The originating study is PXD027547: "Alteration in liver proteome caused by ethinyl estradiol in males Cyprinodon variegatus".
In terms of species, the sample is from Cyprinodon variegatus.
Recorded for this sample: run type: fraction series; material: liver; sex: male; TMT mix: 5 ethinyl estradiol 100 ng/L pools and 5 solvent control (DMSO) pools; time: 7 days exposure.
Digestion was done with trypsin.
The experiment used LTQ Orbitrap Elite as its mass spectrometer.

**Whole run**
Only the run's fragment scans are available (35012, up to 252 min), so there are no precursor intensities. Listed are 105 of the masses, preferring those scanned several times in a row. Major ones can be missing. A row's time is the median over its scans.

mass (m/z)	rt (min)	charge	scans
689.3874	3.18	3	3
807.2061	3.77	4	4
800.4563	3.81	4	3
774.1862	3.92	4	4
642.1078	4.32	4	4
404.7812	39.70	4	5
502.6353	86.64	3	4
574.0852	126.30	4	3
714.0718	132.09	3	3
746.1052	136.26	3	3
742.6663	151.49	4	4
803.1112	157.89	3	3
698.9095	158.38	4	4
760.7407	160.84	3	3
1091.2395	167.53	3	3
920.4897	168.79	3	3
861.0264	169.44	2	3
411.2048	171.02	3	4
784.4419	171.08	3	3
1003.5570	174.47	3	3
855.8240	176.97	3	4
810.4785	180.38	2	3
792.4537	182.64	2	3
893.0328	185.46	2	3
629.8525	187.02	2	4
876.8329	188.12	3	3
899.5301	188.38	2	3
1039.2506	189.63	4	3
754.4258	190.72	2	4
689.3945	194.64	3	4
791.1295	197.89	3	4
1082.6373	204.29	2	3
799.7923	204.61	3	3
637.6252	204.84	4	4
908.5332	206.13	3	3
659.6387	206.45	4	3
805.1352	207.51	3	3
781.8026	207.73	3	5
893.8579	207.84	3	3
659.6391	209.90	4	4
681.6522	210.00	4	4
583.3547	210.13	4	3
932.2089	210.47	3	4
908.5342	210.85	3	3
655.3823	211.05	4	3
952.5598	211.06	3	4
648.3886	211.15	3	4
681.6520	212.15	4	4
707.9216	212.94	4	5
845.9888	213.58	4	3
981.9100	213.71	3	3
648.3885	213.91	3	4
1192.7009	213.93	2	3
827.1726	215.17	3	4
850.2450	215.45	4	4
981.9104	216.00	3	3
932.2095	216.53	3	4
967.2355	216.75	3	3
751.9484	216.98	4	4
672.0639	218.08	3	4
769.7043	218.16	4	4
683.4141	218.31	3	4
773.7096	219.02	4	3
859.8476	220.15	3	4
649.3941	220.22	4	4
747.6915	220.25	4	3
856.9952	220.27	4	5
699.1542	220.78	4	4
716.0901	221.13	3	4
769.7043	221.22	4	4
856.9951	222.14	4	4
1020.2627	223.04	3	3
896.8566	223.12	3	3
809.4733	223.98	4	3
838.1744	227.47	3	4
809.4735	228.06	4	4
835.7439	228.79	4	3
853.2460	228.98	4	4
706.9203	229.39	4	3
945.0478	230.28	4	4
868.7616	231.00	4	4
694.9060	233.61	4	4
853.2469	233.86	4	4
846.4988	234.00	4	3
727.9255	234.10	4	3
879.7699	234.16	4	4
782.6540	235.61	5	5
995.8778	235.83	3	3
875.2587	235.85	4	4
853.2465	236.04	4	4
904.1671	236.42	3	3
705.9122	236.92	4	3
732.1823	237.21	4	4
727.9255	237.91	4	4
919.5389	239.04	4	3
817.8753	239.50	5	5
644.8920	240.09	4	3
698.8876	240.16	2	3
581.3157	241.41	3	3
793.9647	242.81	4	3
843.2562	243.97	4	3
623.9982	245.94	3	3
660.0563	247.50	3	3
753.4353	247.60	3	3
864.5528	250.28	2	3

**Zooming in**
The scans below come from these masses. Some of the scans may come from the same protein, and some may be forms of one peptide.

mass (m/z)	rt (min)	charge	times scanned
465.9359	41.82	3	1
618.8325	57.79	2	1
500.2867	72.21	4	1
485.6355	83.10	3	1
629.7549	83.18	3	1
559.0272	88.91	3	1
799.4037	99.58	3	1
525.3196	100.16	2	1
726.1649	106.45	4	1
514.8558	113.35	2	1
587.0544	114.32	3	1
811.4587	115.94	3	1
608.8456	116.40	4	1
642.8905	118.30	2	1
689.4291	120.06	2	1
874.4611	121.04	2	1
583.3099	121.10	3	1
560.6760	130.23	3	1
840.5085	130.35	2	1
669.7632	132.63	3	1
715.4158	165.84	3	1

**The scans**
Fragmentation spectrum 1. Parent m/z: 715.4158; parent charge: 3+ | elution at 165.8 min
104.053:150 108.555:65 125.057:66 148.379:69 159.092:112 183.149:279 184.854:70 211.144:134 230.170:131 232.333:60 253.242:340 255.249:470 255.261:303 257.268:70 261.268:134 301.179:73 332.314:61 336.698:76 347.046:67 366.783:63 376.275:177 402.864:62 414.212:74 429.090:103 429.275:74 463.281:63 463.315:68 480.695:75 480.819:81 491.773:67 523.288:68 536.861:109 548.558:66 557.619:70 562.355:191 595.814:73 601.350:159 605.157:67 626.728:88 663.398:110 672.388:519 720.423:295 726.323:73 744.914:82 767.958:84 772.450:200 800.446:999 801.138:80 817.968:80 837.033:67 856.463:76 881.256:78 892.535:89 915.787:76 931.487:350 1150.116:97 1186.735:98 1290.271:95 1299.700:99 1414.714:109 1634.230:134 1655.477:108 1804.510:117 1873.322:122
Matched peaks:
376.275: y1 +K(tmt)
562.355: y2 +W
663.398: y3 +T
720.423: y4 +G
772.450: y12^2+
601.350: b4
672.388: b5 +A
800.446: b6 +Q
931.487: b7 +M
104.053: imm. M
159.092: imm. W
230.170: whole tag
Match: (tmt)-LNSGAQMPILGLGTWK(tmt), secure

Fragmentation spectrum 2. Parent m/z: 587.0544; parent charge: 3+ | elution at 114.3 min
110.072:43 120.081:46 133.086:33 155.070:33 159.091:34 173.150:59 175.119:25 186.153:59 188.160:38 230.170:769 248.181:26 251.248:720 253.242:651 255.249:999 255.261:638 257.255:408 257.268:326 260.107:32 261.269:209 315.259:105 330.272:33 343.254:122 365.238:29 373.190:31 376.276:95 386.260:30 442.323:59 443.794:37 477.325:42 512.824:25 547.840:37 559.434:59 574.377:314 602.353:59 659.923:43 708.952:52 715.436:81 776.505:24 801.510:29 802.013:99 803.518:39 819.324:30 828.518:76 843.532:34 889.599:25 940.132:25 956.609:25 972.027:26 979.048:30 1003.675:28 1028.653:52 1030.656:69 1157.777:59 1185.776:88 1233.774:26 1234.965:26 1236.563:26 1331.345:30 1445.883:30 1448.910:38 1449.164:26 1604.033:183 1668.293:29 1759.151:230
Matched peaks:
376.276: y1 +K(tmt)
477.325: y2 +T
574.377: y3 +P
708.952: y8^2+
343.254: b1 +(tmt)-I
442.323: b2 +V
602.353: b3 +C(cam)
715.436: b4 +L
828.518: b5 +L
1185.776: b6 +K(tmt)
315.259: a1
1157.777: a6
1759.151: p
230.170: whole tag
Match: (tmt)-IVC(cam)LLK(tmt)PTK(tmt), probable

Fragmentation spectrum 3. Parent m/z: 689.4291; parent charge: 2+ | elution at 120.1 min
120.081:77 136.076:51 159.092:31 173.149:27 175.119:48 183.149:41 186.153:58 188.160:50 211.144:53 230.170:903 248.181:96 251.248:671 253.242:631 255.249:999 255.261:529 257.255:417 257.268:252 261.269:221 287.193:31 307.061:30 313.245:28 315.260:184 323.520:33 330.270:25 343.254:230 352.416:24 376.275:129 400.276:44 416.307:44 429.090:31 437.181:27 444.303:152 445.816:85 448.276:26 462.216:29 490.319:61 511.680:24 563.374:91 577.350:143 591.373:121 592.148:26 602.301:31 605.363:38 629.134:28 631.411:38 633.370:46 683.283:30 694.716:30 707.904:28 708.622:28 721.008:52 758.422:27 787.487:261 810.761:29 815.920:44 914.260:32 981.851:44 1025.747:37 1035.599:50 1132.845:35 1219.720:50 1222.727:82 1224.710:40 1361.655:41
Matched peaks:
376.275: y1 +K(tmt)
490.319: y2 +N
577.350: y3 +S
787.487: y5 +PI
1035.599: y7 +TF
343.254: b1 +(tmt)-I
444.303: b2 +T
591.373: b3 +F
315.260: a1
416.307: a2
563.374: a3
120.081: imm. F
230.170: whole tag
Match: (tmt)-ITFPISNK(tmt), favoured

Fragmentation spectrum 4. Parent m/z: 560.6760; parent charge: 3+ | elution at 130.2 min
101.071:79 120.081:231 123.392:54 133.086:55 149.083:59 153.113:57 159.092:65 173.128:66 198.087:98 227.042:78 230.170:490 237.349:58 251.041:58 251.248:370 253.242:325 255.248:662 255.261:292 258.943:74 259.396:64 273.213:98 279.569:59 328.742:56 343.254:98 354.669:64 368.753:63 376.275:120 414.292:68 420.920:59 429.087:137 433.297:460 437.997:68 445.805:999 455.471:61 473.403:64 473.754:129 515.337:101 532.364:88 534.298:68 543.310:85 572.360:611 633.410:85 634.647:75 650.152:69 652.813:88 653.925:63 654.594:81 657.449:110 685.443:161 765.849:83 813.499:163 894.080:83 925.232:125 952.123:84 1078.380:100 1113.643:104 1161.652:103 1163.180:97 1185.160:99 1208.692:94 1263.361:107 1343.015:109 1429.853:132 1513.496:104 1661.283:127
Matched peaks:
376.275: y1 +K(tmt)
433.297: y2 +G
532.364: y3 +V
633.410: y4 +T
414.292: b2 +(tmt)-AI
515.337: b3 +T
572.360: b4 +G
685.443: b5 +L
813.499: b6 +Q
273.213: a1
657.449: a5
101.071: imm. Q
120.081: imm. F
230.170: whole tag
Match: (tmt)-AITGLQSFTVGK(tmt), secure

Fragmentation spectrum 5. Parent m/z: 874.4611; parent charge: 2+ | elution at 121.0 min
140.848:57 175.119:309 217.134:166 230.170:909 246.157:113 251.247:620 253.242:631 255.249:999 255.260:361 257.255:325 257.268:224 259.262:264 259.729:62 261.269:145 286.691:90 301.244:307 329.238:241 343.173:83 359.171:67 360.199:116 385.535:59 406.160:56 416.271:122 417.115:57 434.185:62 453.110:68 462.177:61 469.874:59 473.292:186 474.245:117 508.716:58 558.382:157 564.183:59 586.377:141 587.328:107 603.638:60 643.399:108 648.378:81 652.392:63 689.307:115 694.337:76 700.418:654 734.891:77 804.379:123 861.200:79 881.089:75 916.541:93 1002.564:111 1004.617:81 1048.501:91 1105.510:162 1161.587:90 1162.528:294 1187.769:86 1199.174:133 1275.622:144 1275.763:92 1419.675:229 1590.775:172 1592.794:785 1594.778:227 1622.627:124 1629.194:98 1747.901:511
Matched peaks:
175.119: y1 +R
246.157: y2 +A
360.199: y3 +N
474.245: y4 +N
587.328: y5 +L
804.379: y7 +GC(cam)
1048.501: y9 +PF
1105.510: y10 +G
1162.528: y11 +G
1275.622: y12 +L
1419.675: y14 +SG
329.238: b1 +(tmt)-V
416.271: b2 +S
473.292: b3 +G
586.377: b4 +L
643.399: b5 +G
700.418: b6 +G
1161.587: b10
343.173: y3-NH3
301.244: a1
558.382: a4
1747.901: p
359.171: int(GGPF)
462.177: int(PFGC(cam))
689.307: int(PFGC(cam)LN)
230.170: whole tag
Match: (tmt)-VSGLGGPFGC(cam)LNNAR, secure

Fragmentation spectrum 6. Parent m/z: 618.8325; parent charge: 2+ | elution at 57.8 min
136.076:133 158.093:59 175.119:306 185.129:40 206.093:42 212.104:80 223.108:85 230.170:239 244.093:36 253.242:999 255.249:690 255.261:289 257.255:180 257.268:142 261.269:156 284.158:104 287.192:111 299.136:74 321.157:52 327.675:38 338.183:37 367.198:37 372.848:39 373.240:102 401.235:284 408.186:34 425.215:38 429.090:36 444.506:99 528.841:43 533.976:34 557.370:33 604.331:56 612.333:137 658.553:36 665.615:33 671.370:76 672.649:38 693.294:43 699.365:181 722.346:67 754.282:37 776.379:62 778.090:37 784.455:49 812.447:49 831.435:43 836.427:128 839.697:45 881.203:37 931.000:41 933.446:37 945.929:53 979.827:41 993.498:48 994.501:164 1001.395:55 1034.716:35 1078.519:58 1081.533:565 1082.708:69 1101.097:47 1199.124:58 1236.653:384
Matched peaks:
175.119: y1 +R
338.183: y2 +Y
425.215: y3 +S
836.427: y7
287.192: b1 +(tmt)-G
401.235: b2 +N
612.333: b4 +PN
699.365: b5 +S
812.447: b6 +L
158.093: y1-NH3
321.157: y2-NH3
408.186: y3-NH3
722.346: y6-NH3
933.446: y8-NH3
373.240: a2
671.370: a5
784.455: a6
1236.653: p
299.136: int(PNS)
136.076: imm. Y
230.170: whole tag
Match: (tmt)-GNPNSLSYR, secure

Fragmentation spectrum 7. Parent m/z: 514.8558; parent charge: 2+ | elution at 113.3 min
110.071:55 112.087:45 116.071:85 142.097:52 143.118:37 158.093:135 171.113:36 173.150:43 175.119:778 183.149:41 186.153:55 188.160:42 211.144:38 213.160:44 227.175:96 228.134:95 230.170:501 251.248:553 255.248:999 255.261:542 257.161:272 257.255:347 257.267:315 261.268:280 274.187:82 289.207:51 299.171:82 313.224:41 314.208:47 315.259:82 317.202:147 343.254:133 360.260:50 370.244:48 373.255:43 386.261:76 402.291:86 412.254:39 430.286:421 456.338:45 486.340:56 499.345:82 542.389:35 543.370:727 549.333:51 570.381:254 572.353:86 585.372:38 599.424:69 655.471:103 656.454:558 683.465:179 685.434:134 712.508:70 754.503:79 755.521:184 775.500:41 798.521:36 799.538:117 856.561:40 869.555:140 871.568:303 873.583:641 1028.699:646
Matched peaks:
175.119: y1 +R
274.187: y2 +V
373.255: y3 +V
486.340: y4 +L
599.424: y5 +I
712.508: y6 +L
317.202: b1 +(tmt)-S
430.286: b2 +L
543.370: b3 +I
656.454: b4 +L
755.521: b5 +V
158.093: y1-NH3
257.161: y2-NH3
289.207: a1
402.291: a2
1028.699: p
112.087: imm. R-NH3
230.170: whole tag
Match: (tmt)-SLILVVR, secure

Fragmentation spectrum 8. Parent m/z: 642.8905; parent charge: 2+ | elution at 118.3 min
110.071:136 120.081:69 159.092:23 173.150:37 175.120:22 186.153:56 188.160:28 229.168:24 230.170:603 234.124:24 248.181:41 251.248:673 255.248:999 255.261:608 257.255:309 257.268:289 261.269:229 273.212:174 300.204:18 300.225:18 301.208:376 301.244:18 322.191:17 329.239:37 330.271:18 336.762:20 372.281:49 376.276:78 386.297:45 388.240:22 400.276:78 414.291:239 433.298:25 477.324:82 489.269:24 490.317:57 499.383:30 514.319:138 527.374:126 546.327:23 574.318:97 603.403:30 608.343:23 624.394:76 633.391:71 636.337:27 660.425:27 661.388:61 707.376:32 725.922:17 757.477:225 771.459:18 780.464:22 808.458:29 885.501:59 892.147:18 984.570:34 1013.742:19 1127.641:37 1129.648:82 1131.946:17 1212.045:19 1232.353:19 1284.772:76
Matched peaks:
376.276: y1 +K(tmt)
477.324: y2 +T
624.394: y3 +F
771.459: y4 +F
885.501: y5 +N
984.570: y6 +V
301.208: b1 +(tmt)-A
400.276: b2 +V
514.319: b3 +N
661.388: b4 +F
808.458: b5 +F
273.212: a1
372.281: a2
633.391: a4
780.464: a5
1284.772: p
120.081: imm. F
230.170: whole tag
Match: (tmt)-AVNFFTK(tmt), secure
Further peaks fit a co-eluting peptide: (tmt)-ALLPGIGGK(tmt), charge 2, m/z 642.43; its peaks: b2 414.291, y2 433.298, y3 490.317, b3 527.374, y4 603.403, y5 660.425, y6 757.477

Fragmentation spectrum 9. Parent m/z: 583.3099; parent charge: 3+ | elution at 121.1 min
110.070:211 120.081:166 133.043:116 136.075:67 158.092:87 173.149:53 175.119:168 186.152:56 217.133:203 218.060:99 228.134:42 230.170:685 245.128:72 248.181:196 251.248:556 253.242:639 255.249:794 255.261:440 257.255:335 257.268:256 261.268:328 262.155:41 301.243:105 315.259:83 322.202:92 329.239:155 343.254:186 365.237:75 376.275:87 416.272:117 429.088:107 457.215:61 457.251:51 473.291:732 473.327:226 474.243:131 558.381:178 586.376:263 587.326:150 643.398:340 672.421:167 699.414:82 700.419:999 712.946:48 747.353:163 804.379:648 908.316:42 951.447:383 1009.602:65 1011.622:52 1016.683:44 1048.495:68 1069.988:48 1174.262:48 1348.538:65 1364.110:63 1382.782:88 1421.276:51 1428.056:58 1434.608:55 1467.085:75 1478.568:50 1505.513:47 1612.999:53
Same neutral mass as scan 5, in a different charge state and at about the same time. Shared peaks include that scan's b4, b5, b6, y1, y4, y5, y7 and y9.
Matched peaks:
175.119: y1 +R
474.243: y4 +NNA
587.326: y5 +L
747.353: y6 +C(cam)
804.379: y7 +G
951.447: y8 +F
1048.495: y9 +P
329.239: b1 +(tmt)-V
416.272: b2 +S
473.291: b3 +G
586.376: b4 +L
643.398: b5 +G
700.419: b6 +G
158.092: y1-NH3
457.215: y4-NH3
301.243: a1
558.381: a4
672.421: a6
228.134: int(GLG)
120.081: imm. F
133.043: imm. C(cam)
230.170: whole tag
Match: (tmt)-VSGLGGPFGC(cam)LNNAR, secure

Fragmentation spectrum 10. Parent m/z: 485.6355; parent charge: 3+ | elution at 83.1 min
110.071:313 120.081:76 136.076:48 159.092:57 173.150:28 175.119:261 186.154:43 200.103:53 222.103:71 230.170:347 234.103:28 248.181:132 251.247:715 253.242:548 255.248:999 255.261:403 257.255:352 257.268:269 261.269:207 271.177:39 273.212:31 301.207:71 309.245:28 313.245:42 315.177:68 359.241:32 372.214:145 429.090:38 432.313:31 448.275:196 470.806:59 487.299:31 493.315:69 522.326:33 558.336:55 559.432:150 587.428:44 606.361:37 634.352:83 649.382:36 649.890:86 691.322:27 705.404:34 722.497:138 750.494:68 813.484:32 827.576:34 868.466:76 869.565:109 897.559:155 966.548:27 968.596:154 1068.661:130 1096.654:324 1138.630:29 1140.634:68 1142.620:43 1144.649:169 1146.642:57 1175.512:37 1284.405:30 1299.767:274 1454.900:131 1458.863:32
Matched peaks:
175.119: y1 +R
359.241: y3 +AL
487.299: y4 +Q
558.336: y5 +A
705.404: y6 +F
868.466: y7 +Y
587.428: b1 +(tmt)-K(tmt)
750.494: b2 +Y
897.559: b3 +F
968.596: b4 +A
1096.654: b5 +Q
271.177: y2-NH3
559.432: a1
722.497: a2
869.565: a3
1068.661: a5
120.081: imm. F
136.076: imm. Y
230.170: whole tag
Match: (tmt)-K(tmt)YFAQALR, secure

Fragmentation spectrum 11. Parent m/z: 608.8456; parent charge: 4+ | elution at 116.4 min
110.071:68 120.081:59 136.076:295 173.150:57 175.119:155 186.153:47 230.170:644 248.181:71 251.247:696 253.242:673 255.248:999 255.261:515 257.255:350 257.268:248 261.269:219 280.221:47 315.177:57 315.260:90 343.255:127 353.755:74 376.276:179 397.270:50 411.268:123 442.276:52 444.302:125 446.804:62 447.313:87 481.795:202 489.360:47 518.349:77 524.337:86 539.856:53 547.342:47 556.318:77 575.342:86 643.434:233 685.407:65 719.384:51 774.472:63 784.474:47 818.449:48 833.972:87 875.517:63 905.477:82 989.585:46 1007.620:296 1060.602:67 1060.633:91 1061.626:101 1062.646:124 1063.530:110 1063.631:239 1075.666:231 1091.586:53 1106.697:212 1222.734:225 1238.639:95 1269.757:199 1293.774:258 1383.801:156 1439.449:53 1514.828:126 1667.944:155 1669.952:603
Matched peaks:
376.276: y1 +K(tmt)
447.313: y2 +A
518.349: y3 +A
481.795: b4^2+
1075.666: b5 +L
1222.734: b6 +F
1293.774: b7 +A
120.081: imm. F
136.076: imm. Y
230.170: whole tag
Match: (tmt)-K(tmt)FNNLFAAGNYSEAAK(tmt), probable

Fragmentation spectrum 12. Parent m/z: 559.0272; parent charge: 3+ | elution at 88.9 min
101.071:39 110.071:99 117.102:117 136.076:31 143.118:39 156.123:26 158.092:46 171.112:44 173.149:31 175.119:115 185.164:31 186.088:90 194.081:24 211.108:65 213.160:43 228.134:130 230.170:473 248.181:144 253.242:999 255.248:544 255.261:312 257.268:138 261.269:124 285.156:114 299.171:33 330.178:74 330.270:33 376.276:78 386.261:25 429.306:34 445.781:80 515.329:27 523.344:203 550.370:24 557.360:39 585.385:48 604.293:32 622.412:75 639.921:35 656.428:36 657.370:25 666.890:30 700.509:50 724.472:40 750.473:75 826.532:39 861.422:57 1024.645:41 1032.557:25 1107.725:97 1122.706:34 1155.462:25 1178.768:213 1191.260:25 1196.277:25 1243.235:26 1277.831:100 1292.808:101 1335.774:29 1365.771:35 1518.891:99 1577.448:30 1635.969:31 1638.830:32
Matched peaks:
376.276: y1 +K(tmt)
523.344: y2 +F
622.412: y3 +V
750.473: y4 +Q
1107.725: y5 +K(tmt)
1178.768: y6 +A
1277.831: y7 +V
724.472: y9^2+ +GI
228.134: b2 +VQ
285.156: b3 +G
211.108: b2-NH3
101.071: imm. Q
230.170: whole tag
Match: VQGIVAK(tmt)QVFK(tmt), secure

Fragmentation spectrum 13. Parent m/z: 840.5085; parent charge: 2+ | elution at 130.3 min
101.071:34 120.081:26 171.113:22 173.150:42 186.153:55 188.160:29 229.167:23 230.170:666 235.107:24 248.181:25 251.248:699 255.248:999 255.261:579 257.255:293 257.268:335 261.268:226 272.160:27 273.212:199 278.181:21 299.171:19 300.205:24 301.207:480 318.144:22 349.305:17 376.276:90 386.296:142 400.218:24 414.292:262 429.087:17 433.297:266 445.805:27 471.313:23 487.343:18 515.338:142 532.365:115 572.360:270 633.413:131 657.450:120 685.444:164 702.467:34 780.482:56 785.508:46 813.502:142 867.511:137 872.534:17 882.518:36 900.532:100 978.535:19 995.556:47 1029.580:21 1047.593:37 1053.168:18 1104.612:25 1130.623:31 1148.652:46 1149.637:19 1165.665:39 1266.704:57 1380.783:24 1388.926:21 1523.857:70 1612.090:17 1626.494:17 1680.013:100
The same neutral mass as scan 4, in a different charge state and at about the same time. Recurring here: that scan's b3, b4, b5, b6, y1, y2, y3 and y4.
Matched peaks:
376.276: y1 +K(tmt)
433.297: y2 +G
532.365: y3 +V
633.413: y4 +T
780.482: y5 +F
867.511: y6 +S
301.207: b1 +(tmt)-A
414.292: b2 +I
515.338: b3 +T
572.360: b4 +G
685.444: b5 +L
813.502: b6 +Q
900.532: b7 +S
1047.593: b8 +F
1148.652: b9 +T
882.518: b7-H2O
273.212: a1
386.296: a2
487.343: a3
657.450: a5
785.508: a6
872.534: a7
1680.013: p
272.160: int(ITG)
299.171: int(GLQ)
400.218: int(TGLQ)
101.071: imm. Q
120.081: imm. F
230.170: whole tag
Match: (tmt)-AITGLQSFTVGK(tmt), secure

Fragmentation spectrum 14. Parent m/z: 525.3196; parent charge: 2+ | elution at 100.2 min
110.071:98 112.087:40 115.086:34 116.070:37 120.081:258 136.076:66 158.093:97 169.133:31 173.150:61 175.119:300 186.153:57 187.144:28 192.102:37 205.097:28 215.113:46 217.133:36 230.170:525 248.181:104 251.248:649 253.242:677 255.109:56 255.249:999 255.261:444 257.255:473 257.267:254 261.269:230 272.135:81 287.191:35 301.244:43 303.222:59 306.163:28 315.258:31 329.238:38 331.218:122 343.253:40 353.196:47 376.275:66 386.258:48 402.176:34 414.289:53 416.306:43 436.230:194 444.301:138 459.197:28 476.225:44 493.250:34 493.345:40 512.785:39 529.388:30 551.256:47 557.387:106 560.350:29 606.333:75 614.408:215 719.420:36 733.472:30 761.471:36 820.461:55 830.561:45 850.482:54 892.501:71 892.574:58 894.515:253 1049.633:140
Matched peaks:
175.119: y1 +R
436.230: y3 +FN
493.250: y4 +G
606.333: y5 +L
719.420: y6 +I
331.218: b1 +(tmt)-T
444.301: b2 +I
557.387: b3 +L
614.408: b4 +G
761.471: b5 +F
158.093: y1-NH3
272.135: y2-NH3
476.225: y4-NH3
303.222: a1
416.306: a2
529.388: a3
1049.633: p
112.087: imm. R-NH3
120.081: imm. F
230.170: whole tag
Match: (tmt)-TILGFNR, secure

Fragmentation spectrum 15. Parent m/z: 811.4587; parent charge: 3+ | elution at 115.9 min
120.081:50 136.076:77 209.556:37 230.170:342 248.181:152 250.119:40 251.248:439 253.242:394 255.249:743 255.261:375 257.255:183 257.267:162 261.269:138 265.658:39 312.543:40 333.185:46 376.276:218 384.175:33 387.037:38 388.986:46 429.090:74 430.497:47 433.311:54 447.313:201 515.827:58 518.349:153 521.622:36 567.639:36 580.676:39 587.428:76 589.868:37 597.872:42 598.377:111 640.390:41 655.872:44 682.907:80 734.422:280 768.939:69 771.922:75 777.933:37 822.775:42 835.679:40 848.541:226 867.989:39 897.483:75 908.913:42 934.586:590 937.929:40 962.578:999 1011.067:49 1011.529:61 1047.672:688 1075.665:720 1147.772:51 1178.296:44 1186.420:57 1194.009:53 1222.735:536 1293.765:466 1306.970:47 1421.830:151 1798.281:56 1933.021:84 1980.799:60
The same neutral mass as scan 11, at another charge and at about the same time. Recurring here: scan 11's b5, b6, b7, y1, y2 and y3.
Matched peaks:
376.276: y1 +K(tmt)
447.313: y2 +A
518.349: y3 +A
734.422: y5 +SE
897.483: y6 +Y
1011.529: y7 +N
587.428: b1 +(tmt)-K(tmt)
848.541: b3 +FN
962.578: b4 +N
1075.665: b5 +L
1222.735: b6 +F
1293.765: b7 +A
682.907: b8^2+ +A
1421.830: b9 +G
934.586: a4
1047.672: a5
120.081: imm. F
136.076: imm. Y
230.170: whole tag
Match: (tmt)-K(tmt)FNNLFAAGNYSEAAK(tmt), secure

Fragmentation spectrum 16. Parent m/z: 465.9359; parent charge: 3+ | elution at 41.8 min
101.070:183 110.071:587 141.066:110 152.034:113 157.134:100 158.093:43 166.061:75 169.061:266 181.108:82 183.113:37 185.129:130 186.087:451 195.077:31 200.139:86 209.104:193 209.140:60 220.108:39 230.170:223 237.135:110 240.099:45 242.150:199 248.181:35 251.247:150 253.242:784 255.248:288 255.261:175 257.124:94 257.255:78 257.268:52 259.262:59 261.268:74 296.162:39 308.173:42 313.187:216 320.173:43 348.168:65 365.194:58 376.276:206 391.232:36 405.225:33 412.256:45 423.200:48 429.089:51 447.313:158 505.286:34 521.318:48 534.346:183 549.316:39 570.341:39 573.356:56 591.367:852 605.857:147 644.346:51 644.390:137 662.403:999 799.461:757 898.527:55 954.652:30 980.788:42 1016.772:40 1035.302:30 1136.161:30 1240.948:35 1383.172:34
Matched peaks:
376.276: y1 +K(tmt)
447.313: y2 +A
534.346: y3 +S
591.367: y4 +G
662.403: y5 +A
799.461: y6 +H
898.527: y7 +V
570.341: y9^2+ +LQ
605.857: y10^2+ +A
186.087: b2 +GQ
257.124: b3 +A
573.356: y4-H2O
644.390: y5-H2O
391.232: y6-H2O^2+
505.286: y8-NH3^2+
169.061: b2-NH3
240.099: b3-NH3
158.093: a2
157.134: int(AL-CO)
181.108: int(HA-CO)
185.129: int(AL)
209.104: int(HA)
209.140: int(VH-CO)
237.135: int(VH)
242.150: int(LQ)
308.173: int(VHA)
313.187: int(QAL)
365.194: int(QVH)
412.256: int(ALQV)
101.070: imm. Q
110.071: imm. H
230.170: whole tag
Match: GQALQVHAGSAK(tmt), secure

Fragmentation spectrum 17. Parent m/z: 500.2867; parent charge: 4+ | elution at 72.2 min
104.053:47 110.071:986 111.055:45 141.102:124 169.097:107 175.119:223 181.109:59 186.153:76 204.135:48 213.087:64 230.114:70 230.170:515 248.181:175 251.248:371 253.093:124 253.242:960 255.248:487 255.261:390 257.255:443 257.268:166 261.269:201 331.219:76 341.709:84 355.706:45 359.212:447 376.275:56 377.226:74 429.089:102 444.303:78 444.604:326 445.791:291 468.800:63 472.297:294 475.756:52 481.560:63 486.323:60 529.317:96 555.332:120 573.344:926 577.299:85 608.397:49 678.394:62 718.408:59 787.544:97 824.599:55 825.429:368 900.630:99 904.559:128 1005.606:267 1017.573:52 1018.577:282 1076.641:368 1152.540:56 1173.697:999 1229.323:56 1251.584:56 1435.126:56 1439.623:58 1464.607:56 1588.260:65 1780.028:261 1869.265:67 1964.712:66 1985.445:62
Matched peaks:
175.119: y1 +R
904.559: y6
1005.606: y7 +T
1076.641: y8 +A
1173.697: y9 +P
359.212: b1 +(tmt)-E
472.297: b2 +I
573.344: b3 +T
355.706: b4^2+ +H
825.429: b5 +D
555.332: b3-H2O
331.219: a1
444.303: a2
141.102: int(PA-CO)
169.097: int(PA)
213.087: int(DP)
230.114: int(ATG)
253.093: int(HD)
104.053: imm. M
110.071: imm. H
230.170: whole tag
Match: (tmt)-EITHDPATGAMK(tmt)IR, secure

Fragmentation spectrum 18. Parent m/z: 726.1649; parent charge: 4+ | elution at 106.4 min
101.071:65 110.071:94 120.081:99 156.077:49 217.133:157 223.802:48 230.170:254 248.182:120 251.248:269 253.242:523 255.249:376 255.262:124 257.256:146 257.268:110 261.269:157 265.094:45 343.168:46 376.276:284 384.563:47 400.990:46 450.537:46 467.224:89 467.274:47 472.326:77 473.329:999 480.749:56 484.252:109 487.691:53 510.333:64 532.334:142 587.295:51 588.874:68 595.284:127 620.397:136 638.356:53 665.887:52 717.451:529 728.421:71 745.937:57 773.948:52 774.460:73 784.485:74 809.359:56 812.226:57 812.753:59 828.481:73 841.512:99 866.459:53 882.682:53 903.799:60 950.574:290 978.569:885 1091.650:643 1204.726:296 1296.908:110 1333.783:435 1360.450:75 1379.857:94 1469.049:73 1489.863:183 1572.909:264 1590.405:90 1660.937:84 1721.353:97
Matched peaks:
376.276: y1 +K(tmt)
473.329: y2 +P
620.397: y3 +F
717.451: y4 +P
728.421: b6
841.512: b7 +L
978.569: b8 +H
1091.650: b9 +I
1204.726: b10 +I
1333.783: b11 +E
1489.863: b13 +VG
828.481: y5-NH3
1572.909: b14-H2O
950.574: a8
467.224: int(PPTGN)
595.284: int(PPTGNQ)
101.071: imm. Q
110.071: imm. H
120.081: imm. F
230.170: whole tag
Match: GQAGGK(tmt)LHIIEVGTPPTGNQPFPK(tmt), probable

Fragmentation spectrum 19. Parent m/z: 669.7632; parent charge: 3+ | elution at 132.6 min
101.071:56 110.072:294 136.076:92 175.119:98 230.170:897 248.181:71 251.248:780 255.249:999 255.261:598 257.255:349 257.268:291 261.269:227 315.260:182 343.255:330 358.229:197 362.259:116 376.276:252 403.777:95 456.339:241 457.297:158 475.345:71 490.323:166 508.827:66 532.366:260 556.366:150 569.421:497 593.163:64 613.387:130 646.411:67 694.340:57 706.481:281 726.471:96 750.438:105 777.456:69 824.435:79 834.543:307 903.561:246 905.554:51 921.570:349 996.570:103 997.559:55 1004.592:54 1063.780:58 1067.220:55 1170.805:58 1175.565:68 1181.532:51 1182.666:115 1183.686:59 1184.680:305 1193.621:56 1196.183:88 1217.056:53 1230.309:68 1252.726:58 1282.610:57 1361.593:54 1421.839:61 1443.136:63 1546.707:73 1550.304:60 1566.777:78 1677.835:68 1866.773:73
Matched peaks:
376.276: y1 +K(tmt)
475.345: y2 +V
532.366: y3 +G
343.255: b1 +(tmt)-L
456.339: b2 +L
569.421: b3 +I
706.481: b4 +H
834.543: b5 +Q
921.570: b6 +S
1421.839: y12-NH3
903.561: b6-H2O
508.827: b7-H2O^2+
315.260: a1
101.071: imm. Q
110.072: imm. H
230.170: whole tag
Match: (tmt)-LLIHQSLAGSIIGVK(tmt), secure

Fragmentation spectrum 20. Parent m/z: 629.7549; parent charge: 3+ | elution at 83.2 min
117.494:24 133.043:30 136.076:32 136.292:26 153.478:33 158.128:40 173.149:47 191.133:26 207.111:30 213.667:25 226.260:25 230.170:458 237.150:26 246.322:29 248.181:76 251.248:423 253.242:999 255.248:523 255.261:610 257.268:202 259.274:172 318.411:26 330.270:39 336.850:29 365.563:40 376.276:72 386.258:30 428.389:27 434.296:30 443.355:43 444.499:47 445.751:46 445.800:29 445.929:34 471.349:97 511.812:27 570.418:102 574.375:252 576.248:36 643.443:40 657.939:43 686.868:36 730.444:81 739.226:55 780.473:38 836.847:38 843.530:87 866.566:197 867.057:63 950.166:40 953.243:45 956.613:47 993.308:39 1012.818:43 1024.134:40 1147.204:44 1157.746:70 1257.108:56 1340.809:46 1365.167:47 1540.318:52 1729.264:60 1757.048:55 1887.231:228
Compared with scan 2, the neutral mass is about 128.10 Da heavier. Shared peaks include scan 2's y1 and y3. Shifted by that mass: that scan's b1 to 471.349 (b2 here), b2 to 570.418 (b3 here), b3 to 730.444 (b4 here), b4 to 843.530 (b5 here), b5 to 956.613 (b6 here).
Matched peaks:
376.276: y1 +K(tmt)
574.375: y3 +PT
471.349: b2 +K(tmt)I
570.418: b3 +V
730.444: b4 +C(cam)
843.530: b5 +L
956.613: b6 +L
330.270: a1
443.355: a2
1887.231: p
133.043: imm. C(cam)
230.170: whole tag
Match: K(tmt)IVC(cam)LLK(tmt)PTK(tmt), favoured / (tmt)-KIVC(cam)LLK(tmt)PTK(tmt), outside chance
The fragments leave the site open.

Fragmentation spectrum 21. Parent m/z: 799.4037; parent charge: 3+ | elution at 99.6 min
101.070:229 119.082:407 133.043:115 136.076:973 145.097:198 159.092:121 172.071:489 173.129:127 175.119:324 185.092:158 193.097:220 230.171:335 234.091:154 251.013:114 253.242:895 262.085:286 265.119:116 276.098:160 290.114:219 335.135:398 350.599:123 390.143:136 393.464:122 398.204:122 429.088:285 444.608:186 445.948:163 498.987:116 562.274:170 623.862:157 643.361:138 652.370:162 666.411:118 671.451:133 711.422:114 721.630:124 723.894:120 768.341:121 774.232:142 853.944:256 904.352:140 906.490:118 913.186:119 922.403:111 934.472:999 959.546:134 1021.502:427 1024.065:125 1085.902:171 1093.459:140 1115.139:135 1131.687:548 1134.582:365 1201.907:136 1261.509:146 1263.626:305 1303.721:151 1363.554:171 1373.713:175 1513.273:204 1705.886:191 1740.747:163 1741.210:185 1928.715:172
Matched peaks:
175.119: y1 +R
562.274: y4 +C(cam)VQ
1131.687: y7 +K(tmt)LV
623.862: y8^2+ +D
1303.721: y9 +G
652.370: y9^2+
1705.886: y12 +SWE
262.085: b2 +TC(cam)
390.143: b3 +Q
1093.459: b9
643.361: y9-H2O^2+
234.091: a2
101.070: imm. Q
133.043: imm. C(cam)
159.092: imm. W
230.171: whole tag
Match: TC(cam)QTTVSWEGDK(tmt)LVC(cam)VQR, probable

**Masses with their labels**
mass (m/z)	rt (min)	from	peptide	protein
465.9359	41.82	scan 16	GQALQVHAGSAK(tmt)	Peroxisomal 2,4-dienoyl-CoA reductase [(3E)-enoyl-CoA-producing] (A0A3Q2DM43)
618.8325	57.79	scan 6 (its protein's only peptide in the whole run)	(tmt)-GNPNSLSYR	inorganic diphosphatase (A0A3Q2E7E2) (rests on one peptide)
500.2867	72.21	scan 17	(tmt)-EITHDPATGAMK(tmt)IR	Cellular retinoic acid-binding protein 1 (A0A3Q2C6M3)
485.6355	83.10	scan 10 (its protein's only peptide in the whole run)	(tmt)-K(tmt)YFAQALR	ER membrane protein complex subunit 2 (A0A3Q2CWH9) (rests on one peptide)
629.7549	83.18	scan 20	K(tmt)IVC(cam)LLK(tmt)PTK(tmt) (site uncertain)	Cellular retinoic acid-binding protein 1 (A0A3Q2C6M3)
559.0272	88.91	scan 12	VQGIVAK(tmt)QVFK(tmt)	Cellular retinoic acid-binding protein 1 (A0A3Q2C6M3)
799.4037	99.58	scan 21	TC(cam)QTTVSWEGDK(tmt)LVC(cam)VQR	Cellular retinoic acid-binding protein 1 (A0A3Q2C6M3)
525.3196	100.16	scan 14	(tmt)-TILGFNR	aldose reductase (A0A3Q2GBM1)
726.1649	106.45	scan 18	GQAGGK(tmt)LHIIEVGTPPTGNQPFPK(tmt)	Clathrin heavy chain (A0A3Q2D728)
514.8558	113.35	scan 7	(tmt)-SLILVVR	Clathrin heavy chain (A0A3Q2D728)
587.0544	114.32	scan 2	(tmt)-IVC(cam)LLK(tmt)PTK(tmt)	Cellular retinoic acid-binding protein 1 (A0A3Q2C6M3)
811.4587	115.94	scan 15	(tmt)-K(tmt)FNNLFAAGNYSEAAK(tmt)	Clathrin heavy chain (A0A3Q2D728)
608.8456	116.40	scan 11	(tmt)-K(tmt)FNNLFAAGNYSEAAK(tmt)	Clathrin heavy chain (A0A3Q2D728)
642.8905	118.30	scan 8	(tmt)-AVNFFTK(tmt)	Clathrin heavy chain (A0A3Q2D728)
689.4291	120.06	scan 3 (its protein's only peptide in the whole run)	(tmt)-ITFPISNK(tmt) (uncertain)	RNA helicase aquarius (A0A3Q2CBM4), if the peptide is right (rests on one peptide)
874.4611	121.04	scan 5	(tmt)-VSGLGGPFGC(cam)LNNAR	Glutaryl-CoA dehydrogenase, mitochondrial (A0A3Q2DWH7)
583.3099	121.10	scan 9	(tmt)-VSGLGGPFGC(cam)LNNAR	Glutaryl-CoA dehydrogenase, mitochondrial (A0A3Q2DWH7)
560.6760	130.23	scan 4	(tmt)-AITGLQSFTVGK(tmt)	Glutaryl-CoA dehydrogenase, mitochondrial (A0A3Q2DWH7)
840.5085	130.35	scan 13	(tmt)-AITGLQSFTVGK(tmt)	Glutaryl-CoA dehydrogenase, mitochondrial (A0A3Q2DWH7)
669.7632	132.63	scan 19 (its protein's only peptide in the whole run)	(tmt)-LLIHQSLAGSIIGVK(tmt)	Heterogeneous nuclear ribonucleoprotein K (A0A3Q2DTJ8) (rests on one peptide)
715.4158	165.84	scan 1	(tmt)-LNSGAQMPILGLGTWK(tmt)	aldose reductase (A0A3Q2GBM1)

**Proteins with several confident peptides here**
- Scans 1 and 14: 2 peptides of aldose reductase (A0A3Q2GBM1). These scans cover residues 7-22 and 288-294 of its 316 residues.
- Scans 2, 12, 17, 20 and 21: 5 peptides of Cellular retinoic acid-binding protein 1 (A0A3Q2C6M3). These scans cover residues 33-56, 85-102 and 125-135 of its 138 residues.
- Scans 4, 5, 9 and 13: 2 peptides of Glutaryl-CoA dehydrogenase, mitochondrial (A0A3Q2DWH7). These scans cover residues 282-296 and 429-440 of its 440 residues.
- Scans 7, 8, 11, 15 and 18: 4 peptides of Clathrin heavy chain (A0A3Q2D728). These scans cover residues 223-246, 368-383, 832-838 and 1436-1442 of its 1679 residues.